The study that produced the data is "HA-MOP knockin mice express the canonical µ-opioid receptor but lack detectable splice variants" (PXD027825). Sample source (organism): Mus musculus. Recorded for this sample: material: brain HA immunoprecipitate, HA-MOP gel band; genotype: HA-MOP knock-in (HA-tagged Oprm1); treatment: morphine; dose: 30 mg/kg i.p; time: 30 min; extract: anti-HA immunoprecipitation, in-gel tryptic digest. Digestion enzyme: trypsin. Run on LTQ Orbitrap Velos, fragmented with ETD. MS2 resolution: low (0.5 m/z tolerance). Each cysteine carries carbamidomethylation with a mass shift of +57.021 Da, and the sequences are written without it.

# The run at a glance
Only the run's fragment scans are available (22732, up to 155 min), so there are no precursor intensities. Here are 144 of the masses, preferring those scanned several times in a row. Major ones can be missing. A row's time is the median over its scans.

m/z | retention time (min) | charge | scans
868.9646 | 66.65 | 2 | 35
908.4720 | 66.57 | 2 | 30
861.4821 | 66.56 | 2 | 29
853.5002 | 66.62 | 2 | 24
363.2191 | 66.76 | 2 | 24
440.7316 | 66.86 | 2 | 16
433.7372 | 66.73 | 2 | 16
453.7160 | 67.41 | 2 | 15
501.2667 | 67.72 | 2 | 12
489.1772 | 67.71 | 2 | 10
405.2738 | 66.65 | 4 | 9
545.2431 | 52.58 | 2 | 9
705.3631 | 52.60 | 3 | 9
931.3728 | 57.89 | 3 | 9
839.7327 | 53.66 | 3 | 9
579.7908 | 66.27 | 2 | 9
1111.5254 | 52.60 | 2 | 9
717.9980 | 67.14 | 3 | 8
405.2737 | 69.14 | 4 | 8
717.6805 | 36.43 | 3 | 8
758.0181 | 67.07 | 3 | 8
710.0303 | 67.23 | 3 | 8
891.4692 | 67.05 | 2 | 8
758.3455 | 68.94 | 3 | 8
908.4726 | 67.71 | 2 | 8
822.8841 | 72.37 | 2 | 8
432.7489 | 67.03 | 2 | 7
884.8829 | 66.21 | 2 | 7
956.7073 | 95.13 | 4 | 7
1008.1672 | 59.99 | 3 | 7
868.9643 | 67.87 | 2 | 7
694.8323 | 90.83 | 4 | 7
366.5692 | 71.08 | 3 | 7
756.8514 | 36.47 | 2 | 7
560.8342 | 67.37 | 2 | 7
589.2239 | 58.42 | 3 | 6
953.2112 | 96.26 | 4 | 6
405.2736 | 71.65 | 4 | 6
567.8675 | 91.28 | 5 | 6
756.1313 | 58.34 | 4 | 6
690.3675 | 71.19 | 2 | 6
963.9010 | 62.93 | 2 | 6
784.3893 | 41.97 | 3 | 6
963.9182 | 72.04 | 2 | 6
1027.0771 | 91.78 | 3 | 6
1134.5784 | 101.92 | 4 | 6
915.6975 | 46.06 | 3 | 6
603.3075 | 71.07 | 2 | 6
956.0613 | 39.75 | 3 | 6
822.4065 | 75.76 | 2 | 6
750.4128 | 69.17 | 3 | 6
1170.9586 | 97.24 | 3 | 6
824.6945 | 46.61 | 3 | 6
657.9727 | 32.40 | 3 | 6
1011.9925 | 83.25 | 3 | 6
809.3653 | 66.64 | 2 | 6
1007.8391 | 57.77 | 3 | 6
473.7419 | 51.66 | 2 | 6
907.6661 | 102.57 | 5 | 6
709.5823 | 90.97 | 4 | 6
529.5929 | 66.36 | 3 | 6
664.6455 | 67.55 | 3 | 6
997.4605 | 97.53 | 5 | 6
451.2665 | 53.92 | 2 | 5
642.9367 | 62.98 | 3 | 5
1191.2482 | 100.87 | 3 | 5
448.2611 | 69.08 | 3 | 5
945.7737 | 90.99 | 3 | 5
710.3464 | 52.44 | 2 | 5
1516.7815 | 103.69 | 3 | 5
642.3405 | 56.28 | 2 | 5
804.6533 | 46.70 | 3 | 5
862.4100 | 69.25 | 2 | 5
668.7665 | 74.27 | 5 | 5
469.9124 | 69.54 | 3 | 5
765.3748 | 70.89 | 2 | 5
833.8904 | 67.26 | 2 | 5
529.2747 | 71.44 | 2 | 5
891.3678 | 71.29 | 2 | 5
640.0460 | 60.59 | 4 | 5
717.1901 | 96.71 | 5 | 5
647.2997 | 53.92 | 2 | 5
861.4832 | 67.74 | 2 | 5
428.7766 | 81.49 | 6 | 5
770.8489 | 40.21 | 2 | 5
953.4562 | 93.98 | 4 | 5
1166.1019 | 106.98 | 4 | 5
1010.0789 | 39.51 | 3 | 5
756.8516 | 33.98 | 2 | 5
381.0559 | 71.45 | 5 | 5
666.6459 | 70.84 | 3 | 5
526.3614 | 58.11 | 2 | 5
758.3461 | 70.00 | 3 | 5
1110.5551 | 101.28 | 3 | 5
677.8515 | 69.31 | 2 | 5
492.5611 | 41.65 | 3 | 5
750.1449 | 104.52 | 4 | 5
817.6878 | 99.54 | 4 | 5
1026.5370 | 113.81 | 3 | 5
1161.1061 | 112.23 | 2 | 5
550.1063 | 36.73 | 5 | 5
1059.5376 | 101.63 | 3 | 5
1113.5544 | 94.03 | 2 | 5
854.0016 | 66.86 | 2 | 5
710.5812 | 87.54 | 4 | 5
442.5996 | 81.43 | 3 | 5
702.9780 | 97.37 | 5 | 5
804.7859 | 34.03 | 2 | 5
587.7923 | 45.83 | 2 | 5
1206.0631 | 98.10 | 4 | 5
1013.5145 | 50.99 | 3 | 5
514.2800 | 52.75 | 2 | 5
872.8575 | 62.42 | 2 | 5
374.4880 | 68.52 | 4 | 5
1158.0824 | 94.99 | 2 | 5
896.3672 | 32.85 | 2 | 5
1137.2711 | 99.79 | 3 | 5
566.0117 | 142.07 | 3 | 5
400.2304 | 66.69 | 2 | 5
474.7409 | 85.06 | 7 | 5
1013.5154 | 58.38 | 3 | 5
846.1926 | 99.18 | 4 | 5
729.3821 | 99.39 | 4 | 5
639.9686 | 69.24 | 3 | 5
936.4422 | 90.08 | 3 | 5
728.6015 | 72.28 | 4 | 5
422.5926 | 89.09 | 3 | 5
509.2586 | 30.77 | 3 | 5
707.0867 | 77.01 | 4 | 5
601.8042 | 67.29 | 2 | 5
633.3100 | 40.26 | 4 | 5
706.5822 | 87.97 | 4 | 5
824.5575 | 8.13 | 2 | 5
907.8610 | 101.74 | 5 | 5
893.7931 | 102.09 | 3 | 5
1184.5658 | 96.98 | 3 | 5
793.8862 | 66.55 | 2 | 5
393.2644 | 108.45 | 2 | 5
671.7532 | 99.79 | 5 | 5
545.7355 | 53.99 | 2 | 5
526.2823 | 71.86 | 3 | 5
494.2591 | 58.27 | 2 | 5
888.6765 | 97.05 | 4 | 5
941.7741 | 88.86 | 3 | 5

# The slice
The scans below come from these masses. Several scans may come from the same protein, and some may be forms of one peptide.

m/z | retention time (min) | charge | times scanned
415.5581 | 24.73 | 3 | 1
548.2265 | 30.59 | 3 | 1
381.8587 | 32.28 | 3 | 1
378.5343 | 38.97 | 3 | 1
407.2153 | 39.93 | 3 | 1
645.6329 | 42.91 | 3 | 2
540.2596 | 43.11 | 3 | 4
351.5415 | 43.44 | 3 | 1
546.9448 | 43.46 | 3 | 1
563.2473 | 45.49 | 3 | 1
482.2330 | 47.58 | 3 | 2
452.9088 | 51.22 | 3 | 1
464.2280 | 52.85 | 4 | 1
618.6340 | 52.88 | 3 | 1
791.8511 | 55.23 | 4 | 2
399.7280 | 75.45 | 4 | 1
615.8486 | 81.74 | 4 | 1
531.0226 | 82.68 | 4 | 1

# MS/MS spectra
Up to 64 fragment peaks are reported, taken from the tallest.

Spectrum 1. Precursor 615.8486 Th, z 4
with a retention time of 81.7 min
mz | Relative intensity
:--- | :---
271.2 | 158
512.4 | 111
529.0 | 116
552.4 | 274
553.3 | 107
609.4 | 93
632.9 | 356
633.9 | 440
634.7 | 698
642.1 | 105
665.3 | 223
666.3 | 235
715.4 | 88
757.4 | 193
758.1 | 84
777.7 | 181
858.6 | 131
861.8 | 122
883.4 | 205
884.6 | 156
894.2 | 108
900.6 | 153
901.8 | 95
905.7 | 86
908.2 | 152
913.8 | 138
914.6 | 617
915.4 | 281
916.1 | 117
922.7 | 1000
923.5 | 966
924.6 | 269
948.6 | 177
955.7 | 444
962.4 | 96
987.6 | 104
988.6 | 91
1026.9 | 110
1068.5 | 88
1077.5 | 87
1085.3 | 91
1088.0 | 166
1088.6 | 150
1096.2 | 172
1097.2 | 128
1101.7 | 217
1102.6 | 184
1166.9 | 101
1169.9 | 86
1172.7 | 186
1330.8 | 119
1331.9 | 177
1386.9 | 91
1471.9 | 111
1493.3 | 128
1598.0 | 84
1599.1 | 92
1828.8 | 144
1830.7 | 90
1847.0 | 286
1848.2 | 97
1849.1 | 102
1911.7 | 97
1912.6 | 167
Candidate sequences:
  RPLPALPVSEAPAPSPAPSPAPGRK | 0.99
Protein: Embryonal Fyn-associated substrate (Efs, Q64355)
Annotation: 955.7: z20++, 552.4: c5, 665.3: c6, 883.4: c18++, 757.4: z16++, 948.6: c9, 1096.2: z23++, 271.2: c2, 861.8: c8, 512.4: z5, 609.4: z6, 1077.5: c10, 1598.0: c16

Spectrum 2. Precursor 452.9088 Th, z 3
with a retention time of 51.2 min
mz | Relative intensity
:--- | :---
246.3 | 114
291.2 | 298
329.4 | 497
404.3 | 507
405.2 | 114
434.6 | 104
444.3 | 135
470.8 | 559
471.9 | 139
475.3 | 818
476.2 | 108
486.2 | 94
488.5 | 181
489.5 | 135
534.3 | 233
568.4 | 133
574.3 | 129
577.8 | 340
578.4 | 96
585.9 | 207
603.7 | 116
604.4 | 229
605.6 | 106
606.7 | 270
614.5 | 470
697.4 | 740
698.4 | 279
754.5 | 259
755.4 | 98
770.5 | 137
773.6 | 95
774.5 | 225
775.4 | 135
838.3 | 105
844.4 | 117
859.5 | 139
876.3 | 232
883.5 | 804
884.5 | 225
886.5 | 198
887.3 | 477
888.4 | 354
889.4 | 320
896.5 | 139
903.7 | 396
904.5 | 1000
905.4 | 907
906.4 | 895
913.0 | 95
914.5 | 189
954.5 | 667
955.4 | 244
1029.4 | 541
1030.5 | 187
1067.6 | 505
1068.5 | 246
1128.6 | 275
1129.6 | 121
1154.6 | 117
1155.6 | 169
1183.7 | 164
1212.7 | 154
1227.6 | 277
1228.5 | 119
Candidate sequences:
  EGSLAEGRPDVVK | 0.99
Protein: Breast cancer anti-estrogen resistance protein 3 homolog (Bcar3, Q9QZK2)
Annotation: 475.3: c5, 883.5: z8, 697.4: z6, 954.5: z9, 1029.4: c10, 404.3: c4, 1067.6: z10, 614.5: c12++, 577.8: z11++, 291.2: c3, 1227.6: c12, 1128.6: c11, 754.5: z7, 534.3: z10++, 604.4: c6, 914.5: c9, 444.3: z4, 1154.6: z11

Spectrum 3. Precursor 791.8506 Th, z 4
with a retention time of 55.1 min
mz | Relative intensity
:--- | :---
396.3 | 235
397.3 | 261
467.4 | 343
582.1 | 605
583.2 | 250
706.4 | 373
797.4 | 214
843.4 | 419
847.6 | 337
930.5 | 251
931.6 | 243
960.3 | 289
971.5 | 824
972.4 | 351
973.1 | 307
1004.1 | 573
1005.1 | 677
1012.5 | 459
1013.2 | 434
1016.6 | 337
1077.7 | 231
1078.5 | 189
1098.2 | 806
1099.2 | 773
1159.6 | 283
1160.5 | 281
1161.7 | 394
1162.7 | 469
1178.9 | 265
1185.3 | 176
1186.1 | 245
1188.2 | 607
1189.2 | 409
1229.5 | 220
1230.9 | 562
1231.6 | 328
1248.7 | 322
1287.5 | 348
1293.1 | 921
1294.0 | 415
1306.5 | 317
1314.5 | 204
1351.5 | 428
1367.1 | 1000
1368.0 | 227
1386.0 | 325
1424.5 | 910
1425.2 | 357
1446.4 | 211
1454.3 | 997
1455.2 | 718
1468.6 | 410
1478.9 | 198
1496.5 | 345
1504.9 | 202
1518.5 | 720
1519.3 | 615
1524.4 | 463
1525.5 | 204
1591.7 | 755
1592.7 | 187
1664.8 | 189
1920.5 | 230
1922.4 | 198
Candidate sequences:
  TNSDSALHQSTM(ox)TPSQAESFTGGSQDAHQK | 0.99
Protein: CREB-regulated transcription coactivator 1 (Crtc1, Q68ED7)
Annotation: 1454.3: c28++, 971.5: c9, 1098.2: z21++, 1591.7: c15, 1518.5: c29++, 582.1: z5, 1004.1: z19++ or c19++, 1230.9: z23++, 1524.4: z29++, 1012.5: z10, 843.4: c8, 706.4: c7, 1287.5: z24++, 467.4: z4, 1386.0: c27++, 1306.5: c12, 960.3: c18++, 1159.6: z11 or c11, 930.5: z18++, 396.3: z3, 1077.7: c20++, 797.4: z7, 1185.3: c23++

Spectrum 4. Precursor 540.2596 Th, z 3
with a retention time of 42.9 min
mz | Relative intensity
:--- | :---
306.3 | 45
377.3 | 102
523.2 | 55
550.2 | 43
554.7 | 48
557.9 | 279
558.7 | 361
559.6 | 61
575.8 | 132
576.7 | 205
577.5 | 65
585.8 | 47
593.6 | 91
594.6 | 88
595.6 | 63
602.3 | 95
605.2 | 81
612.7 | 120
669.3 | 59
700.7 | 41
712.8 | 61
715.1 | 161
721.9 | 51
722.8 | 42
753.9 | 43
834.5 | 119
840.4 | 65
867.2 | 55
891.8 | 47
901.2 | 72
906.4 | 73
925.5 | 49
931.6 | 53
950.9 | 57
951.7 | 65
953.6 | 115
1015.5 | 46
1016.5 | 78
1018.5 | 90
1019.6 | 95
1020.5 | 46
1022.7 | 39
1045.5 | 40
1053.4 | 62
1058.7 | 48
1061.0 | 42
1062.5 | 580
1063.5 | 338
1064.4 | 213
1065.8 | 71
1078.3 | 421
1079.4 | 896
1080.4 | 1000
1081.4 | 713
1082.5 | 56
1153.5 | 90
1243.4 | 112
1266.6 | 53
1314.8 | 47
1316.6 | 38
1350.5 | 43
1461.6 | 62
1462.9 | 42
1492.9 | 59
Candidate sequences:
  SSYLHQTSPQPAM(ox)R | 0.90
Protein: Serine/threonine-protein kinase PAK 5 (Pak5, Q8C015)
Annotation: 576.7: z10++, 715.1: z12++, 834.5: c7, 1243.4: c11, 377.3: z3, 602.3: z5, 1018.5: c9, 605.2: c5, 1461.6: c13, 1015.5: z9

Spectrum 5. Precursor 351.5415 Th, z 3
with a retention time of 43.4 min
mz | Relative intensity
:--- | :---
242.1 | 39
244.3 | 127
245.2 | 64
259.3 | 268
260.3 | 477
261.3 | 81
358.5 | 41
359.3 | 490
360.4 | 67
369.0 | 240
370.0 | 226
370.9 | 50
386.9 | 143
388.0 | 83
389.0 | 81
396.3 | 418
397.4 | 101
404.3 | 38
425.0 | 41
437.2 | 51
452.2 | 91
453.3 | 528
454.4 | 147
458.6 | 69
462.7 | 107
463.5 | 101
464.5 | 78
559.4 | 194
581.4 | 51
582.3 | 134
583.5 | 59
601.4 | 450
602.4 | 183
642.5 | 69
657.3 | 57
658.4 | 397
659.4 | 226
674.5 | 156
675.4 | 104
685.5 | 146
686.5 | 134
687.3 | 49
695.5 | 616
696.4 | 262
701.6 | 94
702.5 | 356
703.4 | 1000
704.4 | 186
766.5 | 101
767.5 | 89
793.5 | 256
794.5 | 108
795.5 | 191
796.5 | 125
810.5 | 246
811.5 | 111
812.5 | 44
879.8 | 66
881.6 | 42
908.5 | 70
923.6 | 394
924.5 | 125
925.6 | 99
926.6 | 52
Candidate sequences:
  LEVLVSHQK | 0.98
Protein: Uncharacterized protein (B630019A10Rik, Q8C8L4)
Annotation: 695.5: z6, 359.3: c3, 260.3: c2, 396.3: z3, 658.4: c6, 923.6: c8 or z8, 259.3: z2, 795.5: c7, 582.3: z5, 462.7: c8++ or z8++

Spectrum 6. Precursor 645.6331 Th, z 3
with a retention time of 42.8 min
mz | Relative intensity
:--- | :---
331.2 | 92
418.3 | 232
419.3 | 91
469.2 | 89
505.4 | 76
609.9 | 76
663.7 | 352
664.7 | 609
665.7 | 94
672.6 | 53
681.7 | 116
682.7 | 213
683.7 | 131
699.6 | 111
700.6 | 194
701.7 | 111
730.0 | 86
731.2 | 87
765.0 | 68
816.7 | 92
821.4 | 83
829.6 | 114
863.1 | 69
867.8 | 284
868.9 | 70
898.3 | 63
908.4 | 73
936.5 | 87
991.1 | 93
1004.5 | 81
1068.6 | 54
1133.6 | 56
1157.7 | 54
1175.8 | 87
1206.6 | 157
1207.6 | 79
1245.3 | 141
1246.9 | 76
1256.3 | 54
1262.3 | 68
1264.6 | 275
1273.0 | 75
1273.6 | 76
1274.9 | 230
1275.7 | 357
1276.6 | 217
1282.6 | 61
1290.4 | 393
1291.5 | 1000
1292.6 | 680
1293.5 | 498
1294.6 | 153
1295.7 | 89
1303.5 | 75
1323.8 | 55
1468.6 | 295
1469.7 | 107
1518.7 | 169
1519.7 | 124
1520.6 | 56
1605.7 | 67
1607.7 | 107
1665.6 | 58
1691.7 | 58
Candidate sequences:
  RPFSQGLQQM(ox)M(ox)DHEAK | 0.90
Protein: Mitochondrial inner membrane m-AAA protease component paraplegin (Spg7, Q3ULF4)
Annotation: 1468.6: c12, 867.8: c14++, 418.3: c3, 1518.7: z13, 1206.6: c10, 331.2: z3, 505.4: c4, 1303.5: z11, 1605.7: c13, 1665.6: z14, 1133.6: z9

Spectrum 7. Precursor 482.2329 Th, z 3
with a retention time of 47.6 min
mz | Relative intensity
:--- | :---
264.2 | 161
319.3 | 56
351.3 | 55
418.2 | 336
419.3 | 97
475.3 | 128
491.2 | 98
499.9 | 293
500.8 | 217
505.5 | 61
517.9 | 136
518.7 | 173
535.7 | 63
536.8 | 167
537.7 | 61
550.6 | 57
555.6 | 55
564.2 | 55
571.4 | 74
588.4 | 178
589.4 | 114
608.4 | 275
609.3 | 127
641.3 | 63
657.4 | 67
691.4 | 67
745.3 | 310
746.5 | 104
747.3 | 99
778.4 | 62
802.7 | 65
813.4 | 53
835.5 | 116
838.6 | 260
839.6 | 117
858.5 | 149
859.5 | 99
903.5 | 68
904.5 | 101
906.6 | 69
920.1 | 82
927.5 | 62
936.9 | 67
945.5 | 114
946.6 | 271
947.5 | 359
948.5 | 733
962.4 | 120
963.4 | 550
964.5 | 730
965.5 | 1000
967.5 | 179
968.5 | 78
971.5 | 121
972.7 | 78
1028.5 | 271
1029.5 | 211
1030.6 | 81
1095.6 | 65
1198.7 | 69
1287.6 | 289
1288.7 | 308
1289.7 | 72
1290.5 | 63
Candidate sequences:
  VM(ox)SQEHLLGDGSR | 0.99
Protein: Protein shisa-7 (Shisa7, Q8C3Q5)
Annotation: 418.2: z4, 745.3: c6, 1287.6: c12, 608.4: c5, 1028.5: c9, 838.6: z8, 967.5: z9, 588.4: z6, 264.2: c2, 858.5: c7, 475.3: z5, 971.5: c8, 1095.6: z10, 351.3: c3

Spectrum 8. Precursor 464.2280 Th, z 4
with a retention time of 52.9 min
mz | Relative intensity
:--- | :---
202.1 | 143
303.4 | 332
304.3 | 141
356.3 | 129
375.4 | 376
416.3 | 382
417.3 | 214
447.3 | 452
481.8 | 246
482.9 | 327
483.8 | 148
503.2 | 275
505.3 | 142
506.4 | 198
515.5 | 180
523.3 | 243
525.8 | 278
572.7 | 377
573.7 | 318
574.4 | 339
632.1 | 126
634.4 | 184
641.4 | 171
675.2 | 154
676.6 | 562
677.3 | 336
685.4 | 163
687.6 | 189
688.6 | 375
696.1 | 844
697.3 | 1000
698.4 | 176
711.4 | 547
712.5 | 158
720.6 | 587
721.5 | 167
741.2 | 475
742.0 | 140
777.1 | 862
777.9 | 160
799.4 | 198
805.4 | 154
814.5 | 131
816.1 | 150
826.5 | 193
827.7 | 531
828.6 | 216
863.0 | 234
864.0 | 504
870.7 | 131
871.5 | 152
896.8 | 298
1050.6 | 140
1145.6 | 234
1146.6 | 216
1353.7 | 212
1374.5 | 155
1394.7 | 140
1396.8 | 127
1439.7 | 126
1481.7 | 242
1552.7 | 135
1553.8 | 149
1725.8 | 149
Candidate sequences:
  LPM(ox)QAHDSHEM(ox)LLTAK | 0.99
Protein: Breast cancer anti-estrogen resistance protein 3 homolog (Bcar3, Q9QZK2)
Annotation: 777.1: c13++, 720.6: c12++, 676.6: z6, 711.4: c6, 827.7: c14++, 741.2: z13++, 416.3: z4, 572.7: z10++, 375.4: c3, 574.4: c5, 303.4: z3, 525.8: c9++, 503.2: c4, 863.0: z15++ or c15++, 826.5: c7, 515.5: z9++, 641.4: z11++, 805.4: z7, 202.1: z2, 1050.6: c9, 1552.7: c13, 814.5: z14++, 1439.7: c12

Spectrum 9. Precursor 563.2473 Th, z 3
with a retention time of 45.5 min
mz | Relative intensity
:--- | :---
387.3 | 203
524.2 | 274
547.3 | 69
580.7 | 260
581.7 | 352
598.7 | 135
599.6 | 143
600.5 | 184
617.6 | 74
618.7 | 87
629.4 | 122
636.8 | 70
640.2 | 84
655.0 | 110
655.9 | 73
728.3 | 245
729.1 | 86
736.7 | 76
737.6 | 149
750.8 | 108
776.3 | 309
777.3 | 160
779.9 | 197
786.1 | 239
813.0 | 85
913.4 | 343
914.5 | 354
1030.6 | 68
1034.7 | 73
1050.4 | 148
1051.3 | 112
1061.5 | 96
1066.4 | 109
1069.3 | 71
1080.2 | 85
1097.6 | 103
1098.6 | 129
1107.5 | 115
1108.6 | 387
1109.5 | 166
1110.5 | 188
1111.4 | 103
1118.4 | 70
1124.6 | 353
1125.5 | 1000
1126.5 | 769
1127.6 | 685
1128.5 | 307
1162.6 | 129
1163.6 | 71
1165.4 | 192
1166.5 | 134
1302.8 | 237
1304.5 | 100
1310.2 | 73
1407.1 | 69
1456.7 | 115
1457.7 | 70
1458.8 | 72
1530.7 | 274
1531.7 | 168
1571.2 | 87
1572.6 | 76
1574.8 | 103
Candidate sequences:
  TDFM(ox)TFHHDHEVR | 0.99
Protein: SUN domain-containing protein 1 (Sun1, Q9D666)
Annotation: 581.7: z9++, 913.4: c7 or z7, 776.3: c6 or z6, 1530.7: c12, 524.2: z4, 728.3: z11++, 786.1: z12++, 387.3: z3, 1165.4: c9, 1050.4: c8, 629.4: c5, 655.0: z10++

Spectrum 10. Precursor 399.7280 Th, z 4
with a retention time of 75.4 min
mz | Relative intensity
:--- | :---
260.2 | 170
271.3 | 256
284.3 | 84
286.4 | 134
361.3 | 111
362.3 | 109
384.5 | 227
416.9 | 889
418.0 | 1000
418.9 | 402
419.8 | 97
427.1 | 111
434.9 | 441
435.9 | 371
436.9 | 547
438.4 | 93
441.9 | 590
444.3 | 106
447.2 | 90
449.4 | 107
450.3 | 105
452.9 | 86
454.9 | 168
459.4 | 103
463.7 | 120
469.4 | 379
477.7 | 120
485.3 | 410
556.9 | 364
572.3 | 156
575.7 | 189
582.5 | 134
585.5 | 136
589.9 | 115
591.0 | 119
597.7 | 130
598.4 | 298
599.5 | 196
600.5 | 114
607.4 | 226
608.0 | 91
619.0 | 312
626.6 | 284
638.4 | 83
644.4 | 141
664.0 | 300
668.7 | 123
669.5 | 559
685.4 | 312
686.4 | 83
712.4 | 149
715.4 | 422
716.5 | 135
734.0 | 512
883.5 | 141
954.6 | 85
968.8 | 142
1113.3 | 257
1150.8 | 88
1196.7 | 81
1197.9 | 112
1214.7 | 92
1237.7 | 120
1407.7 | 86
Candidate sequences:
  RPLTLFHAVPSTEK | 0.99
Protein: Rho GTPase-activating protein 26 (Arhgap26, Q6ZQ82)
Annotation: 441.9: c7++, 669.5: c12++, 734.0: c13++, 715.4: z7, 485.3: c4, 556.9: z10++, 619.0: c11++, 664.0: z12++, 598.4: c5, 271.3: c2, 607.4: z11++, 260.2: z2, 712.4: z13++, 644.4: z6, 427.1: z8++, 361.3: z3

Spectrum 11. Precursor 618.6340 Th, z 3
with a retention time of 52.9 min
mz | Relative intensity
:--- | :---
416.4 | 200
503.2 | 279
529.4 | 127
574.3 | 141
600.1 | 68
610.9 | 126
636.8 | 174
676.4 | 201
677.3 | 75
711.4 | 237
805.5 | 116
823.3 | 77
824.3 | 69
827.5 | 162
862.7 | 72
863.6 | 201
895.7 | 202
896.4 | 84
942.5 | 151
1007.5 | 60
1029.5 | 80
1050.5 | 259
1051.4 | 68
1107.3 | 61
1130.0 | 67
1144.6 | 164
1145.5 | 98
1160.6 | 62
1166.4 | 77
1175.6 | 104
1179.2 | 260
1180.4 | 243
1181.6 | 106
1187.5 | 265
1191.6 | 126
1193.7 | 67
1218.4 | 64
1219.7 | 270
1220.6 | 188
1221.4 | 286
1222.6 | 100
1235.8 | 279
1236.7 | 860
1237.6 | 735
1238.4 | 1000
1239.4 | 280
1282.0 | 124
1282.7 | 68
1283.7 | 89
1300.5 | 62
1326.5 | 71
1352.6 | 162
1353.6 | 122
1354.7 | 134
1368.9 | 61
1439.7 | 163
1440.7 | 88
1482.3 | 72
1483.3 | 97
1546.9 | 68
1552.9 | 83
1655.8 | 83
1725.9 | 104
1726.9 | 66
The same neutral mass as scan 8, in a different charge state and at about the same time. The peaks in common include that scan's c5, c6, c9, c12, c14++, z4, z6 and z7.
Candidate sequences:
  LPM(ox)QAHDSHEM(ox)LLTAK | 0.99
Protein: Breast cancer anti-estrogen resistance protein 3 homolog (Bcar3, Q9QZK2)
Annotation: 503.2: c4, 1050.5: c9, 711.4: c6, 676.4: z6, 416.4: z4, 1144.6: z10, 1439.7: c12, 1352.6: z12, 827.5: c14++, 942.5: z8, 574.3: c5, 529.4: z5, 805.5: z7, 1029.5: z9, 1326.5: c11

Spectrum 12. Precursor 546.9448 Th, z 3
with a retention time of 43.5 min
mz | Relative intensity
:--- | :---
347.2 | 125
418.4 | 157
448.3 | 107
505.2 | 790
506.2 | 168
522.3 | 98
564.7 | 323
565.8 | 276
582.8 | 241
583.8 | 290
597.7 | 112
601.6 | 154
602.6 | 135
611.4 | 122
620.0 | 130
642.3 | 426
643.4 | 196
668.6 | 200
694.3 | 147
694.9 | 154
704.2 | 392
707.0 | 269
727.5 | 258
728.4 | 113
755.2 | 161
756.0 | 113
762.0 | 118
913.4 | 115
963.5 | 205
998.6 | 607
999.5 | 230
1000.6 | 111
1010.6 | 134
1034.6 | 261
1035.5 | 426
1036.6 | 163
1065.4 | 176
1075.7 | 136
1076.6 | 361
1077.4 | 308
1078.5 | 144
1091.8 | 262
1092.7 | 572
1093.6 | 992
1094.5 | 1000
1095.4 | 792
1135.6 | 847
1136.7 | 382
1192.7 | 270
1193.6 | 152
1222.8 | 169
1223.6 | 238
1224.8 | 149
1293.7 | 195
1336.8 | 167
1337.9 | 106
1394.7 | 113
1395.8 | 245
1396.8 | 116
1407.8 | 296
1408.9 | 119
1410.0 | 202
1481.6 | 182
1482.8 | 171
Candidate sequences:
  TDALTAHSAIHGTTSR | 0.99
Protein: SUN domain-containing protein 1 (Sun1, Q9D666)
Annotation: 1135.6: c11, 505.2: z5, 998.6: c10, 642.3: z6, 704.2: z14++, 1192.7: c12, 727.5: c7, 668.6: z13++, 1293.7: c13, 1481.6: c15, 1222.8: z12, 418.4: c4, 347.2: z3, 913.4: z9, 1394.7: c14, 448.3: z4

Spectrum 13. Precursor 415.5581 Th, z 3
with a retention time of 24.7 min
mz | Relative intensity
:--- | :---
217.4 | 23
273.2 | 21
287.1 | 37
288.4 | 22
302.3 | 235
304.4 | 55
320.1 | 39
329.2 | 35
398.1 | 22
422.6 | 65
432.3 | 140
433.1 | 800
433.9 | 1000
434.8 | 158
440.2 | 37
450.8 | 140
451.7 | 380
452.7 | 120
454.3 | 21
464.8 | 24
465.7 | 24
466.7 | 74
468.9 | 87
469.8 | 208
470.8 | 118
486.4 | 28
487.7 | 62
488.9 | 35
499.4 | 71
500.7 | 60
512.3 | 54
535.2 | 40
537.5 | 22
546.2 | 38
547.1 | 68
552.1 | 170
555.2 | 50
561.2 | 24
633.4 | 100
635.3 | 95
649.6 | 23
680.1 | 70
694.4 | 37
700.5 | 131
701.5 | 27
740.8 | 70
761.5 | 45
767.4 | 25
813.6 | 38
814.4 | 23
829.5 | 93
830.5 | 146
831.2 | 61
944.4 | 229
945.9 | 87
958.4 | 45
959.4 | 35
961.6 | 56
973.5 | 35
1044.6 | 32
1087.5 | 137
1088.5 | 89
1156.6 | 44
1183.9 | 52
Candidate sequences:
  RKLPTSEEER | 0.90
Protein: TP53-binding protein 1 (Tp53bp1, P70399)
Annotation: 302.3: c2, 944.4: z8, 1087.5: c9, 700.5: c6, 633.4: z5, 829.5: c7

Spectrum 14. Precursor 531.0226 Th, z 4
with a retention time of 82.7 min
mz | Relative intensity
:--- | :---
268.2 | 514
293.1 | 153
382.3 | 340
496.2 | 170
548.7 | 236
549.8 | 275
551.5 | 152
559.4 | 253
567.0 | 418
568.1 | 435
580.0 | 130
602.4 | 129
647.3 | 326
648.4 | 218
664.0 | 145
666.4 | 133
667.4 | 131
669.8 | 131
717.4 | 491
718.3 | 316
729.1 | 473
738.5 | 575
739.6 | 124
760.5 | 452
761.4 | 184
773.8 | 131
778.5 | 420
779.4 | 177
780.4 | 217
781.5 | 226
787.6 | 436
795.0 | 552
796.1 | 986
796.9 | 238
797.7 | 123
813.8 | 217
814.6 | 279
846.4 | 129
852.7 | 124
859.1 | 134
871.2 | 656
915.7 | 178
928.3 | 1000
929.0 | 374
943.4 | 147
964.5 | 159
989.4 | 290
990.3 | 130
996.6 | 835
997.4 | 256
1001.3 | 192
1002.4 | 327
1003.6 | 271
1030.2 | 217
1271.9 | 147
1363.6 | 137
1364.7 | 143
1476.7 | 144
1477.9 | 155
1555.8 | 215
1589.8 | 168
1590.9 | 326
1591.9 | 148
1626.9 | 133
Candidate sequences:
  QM(ox)LQLLM(ox)NHLANVANNHK | 0.99
Protein: Rho GTPase-activating protein 26 (Arhgap26, Q6ZQ82)
Annotation: 928.3: c16++, 996.6: c17++, 871.2: c15++, 738.5: z13++, 795.0: z14++, 268.2: z2, 729.1: c12++, 760.5: c6, 778.5: c13++, 567.0: z5, 382.3: z3, 647.3: c5, 989.4: z17++, 813.8: c14++, 780.4: z7, 1555.8: c13, 915.7: z16++, 496.2: z4, 964.5: z9, 293.1: c2, 551.5: z10++, 1271.9: c10, 859.1: z15++, 1626.9: c14, 666.4: z6, 580.0: c9++

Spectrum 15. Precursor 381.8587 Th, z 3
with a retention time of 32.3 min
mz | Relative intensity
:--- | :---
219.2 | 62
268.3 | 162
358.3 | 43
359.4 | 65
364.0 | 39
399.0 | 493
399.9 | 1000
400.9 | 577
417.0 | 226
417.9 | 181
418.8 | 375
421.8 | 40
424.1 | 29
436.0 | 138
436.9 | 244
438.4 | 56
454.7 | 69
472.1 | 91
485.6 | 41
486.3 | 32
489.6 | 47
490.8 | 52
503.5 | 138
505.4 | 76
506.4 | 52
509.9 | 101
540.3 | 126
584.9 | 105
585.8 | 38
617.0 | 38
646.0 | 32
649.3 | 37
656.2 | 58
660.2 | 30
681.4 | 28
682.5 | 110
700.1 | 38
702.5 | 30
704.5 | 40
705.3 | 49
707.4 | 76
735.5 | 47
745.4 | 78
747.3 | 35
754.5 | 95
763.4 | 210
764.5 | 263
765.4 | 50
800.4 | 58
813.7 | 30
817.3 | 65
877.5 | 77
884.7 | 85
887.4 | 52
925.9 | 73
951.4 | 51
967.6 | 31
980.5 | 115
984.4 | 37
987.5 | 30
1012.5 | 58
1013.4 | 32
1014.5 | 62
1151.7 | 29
Candidate sequences:
  M(ox)YIEHGIHK | 0.90
Protein: Interleukin-1 receptor accessory protein (Il1rap, Q61730)
Annotation: 764.5: c6, 268.3: z2, 980.5: z8, 877.5: c7, 707.4: c5, 438.4: z4, 704.5: z6

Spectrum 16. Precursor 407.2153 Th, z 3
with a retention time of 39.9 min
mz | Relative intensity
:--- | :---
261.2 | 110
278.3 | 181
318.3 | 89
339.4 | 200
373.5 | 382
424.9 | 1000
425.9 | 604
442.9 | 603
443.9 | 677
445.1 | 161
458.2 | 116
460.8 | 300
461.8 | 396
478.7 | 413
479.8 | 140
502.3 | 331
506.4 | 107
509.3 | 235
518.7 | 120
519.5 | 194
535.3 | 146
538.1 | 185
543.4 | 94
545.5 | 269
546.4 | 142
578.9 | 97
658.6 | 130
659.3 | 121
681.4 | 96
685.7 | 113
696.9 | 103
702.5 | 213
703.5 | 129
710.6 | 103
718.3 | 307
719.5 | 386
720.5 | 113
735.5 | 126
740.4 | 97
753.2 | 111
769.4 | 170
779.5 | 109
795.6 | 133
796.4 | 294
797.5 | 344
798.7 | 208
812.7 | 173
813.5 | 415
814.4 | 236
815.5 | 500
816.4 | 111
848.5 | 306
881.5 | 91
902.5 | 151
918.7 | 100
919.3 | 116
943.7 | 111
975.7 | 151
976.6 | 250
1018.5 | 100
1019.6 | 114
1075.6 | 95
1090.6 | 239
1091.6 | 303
Candidate sequences:
  KVQEAESPGFK | 0.99
Protein: Sodium-dependent phosphate transporter 2 (Slc20a2, Q80UP8)
Annotation: 424.9: z8++, 443.9: c8++, 719.5: z7, 373.5: c3, 502.3: c4, 848.5: z8, 976.6: z9, 1090.6: c10, 702.5: c6, 278.3: z2, 943.7: c9, 1075.6: z10

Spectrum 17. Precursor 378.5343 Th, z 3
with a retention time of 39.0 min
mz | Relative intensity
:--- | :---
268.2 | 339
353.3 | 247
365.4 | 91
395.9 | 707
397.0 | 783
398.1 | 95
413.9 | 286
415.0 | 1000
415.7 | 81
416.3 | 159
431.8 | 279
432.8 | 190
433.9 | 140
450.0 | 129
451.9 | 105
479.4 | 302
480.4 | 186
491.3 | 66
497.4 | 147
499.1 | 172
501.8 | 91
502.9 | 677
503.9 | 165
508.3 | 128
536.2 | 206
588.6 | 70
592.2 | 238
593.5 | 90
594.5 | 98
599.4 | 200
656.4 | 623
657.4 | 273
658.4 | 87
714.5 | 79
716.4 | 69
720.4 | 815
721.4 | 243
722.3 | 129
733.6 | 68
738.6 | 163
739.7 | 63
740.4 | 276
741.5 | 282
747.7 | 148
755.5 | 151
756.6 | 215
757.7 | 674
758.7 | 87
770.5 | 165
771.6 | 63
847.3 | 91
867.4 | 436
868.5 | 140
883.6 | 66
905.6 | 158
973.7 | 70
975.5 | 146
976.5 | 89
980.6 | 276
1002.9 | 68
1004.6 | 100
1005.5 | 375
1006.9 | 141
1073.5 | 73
Candidate sequences:
  HLPNLQM(ox)HK | 0.99
Protein: TP53-binding protein 1 (Tp53bp1, P70399)
Annotation: 415.0: z3, 720.4: c6, 502.9: c8++, 656.4: z5, 867.4: z7 or c7, 268.2: z2 or c2, 479.4: c4, 980.6: z8, 592.2: c5, 770.5: z6, 1004.6: c8, 365.4: c3

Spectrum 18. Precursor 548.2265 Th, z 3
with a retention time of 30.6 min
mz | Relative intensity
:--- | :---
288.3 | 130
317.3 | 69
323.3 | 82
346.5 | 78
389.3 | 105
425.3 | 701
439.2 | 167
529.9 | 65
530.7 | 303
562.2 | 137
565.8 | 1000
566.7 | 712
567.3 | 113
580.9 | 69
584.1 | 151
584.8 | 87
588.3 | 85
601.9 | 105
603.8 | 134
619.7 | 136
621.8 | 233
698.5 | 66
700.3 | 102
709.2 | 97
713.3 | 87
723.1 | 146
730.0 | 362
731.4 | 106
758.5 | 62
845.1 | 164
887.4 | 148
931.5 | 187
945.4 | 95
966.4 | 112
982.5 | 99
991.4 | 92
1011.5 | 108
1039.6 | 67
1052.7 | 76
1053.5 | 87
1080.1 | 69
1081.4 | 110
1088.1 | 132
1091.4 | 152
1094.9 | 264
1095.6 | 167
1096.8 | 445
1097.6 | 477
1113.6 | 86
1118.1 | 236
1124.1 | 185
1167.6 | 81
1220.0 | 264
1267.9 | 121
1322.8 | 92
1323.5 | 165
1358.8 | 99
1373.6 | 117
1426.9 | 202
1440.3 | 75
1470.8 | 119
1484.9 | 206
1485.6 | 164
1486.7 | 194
Candidate sequences:
  (pyro)-QGHDQM(ox)SSGFQHER | 0.99
Protein: Leucine zipper putative tumor suppressor 1 (Lzts1, P60853)
Annotation: 425.3: z3, 730.0: z12++, 931.5: z8, 1485.6: c13, 1091.4: c10, 887.4: c8, 603.8: z10++, 288.3: z2, 700.3: z5, 713.3: c6, 323.3: c3, 758.5: z13++

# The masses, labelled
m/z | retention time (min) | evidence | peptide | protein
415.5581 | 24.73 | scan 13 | RKLPTSEEER | Tp53bp1
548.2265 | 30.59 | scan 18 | (pyro)-QGHDQM(ox)SSGFQHER | Lzts1
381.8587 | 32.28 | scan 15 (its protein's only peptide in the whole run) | M(ox)YIEHGIHK | Il1rap (rests on one peptide)
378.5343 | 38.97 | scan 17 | HLPNLQM(ox)HK | Tp53bp1
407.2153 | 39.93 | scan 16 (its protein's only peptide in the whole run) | KVQEAESPGFK | Slc20a2 (rests on one peptide)
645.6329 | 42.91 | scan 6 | RPFSQGLQQM(ox)M(ox)DHEAK | Spg7
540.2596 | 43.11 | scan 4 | SSYLHQTSPQPAM(ox)R | Pak5
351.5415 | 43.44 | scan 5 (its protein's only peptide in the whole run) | LEVLVSHQK | Uncharacterized protein (Q8C8L4) (rests on one peptide)
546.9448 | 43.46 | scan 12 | TDALTAHSAIHGTTSR | Sun1
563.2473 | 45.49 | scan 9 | TDFM(ox)TFHHDHEVR | Sun1
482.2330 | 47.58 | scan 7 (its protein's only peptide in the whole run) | VM(ox)SQEHLLGDGSR | Shisa7 (rests on one peptide)
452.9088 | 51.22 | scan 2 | EGSLAEGRPDVVK | Bcar3
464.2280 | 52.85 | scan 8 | LPM(ox)QAHDSHEM(ox)LLTAK | Bcar3
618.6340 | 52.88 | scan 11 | LPM(ox)QAHDSHEM(ox)LLTAK | Bcar3
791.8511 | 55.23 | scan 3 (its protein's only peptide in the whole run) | TNSDSALHQSTM(ox)TPSQAESFTGGSQDAHQK | Crtc1 (rests on one peptide)
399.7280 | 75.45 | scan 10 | RPLTLFHAVPSTEK | Arhgap26
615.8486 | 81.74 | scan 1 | RPLPALPVSEAPAPSPAPSPAPGRK | Efs
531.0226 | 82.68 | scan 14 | QM(ox)LQLLM(ox)NHLANVANNHK | Arhgap26

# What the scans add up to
- Scans 2, 8 and 11: 2 peptides of Breast cancer anti-estrogen resistance protein 3 homolog (Bcar3, Q9QZK2). These scans cover residues 269-281 and 441-456 of its 820 residues.
- Scans 9 and 12: 2 peptides of SUN domain-containing protein 1 (Sun1, Q9D666). These scans cover residues 195-210 and 557-569 of its 913 residues.
- Scans 10 and 14: 2 peptides of Rho GTPase-activating protein 26 (Arhgap26, Q6ZQ82). These scans cover residues 502-519 and 599-612 of its 814 residues.
- Scans 13 and 17: 2 peptides of TP53-binding protein 1 (Tp53bp1, P70399). These scans cover residues 51-59 and 1665-1674 of its 1969 residues.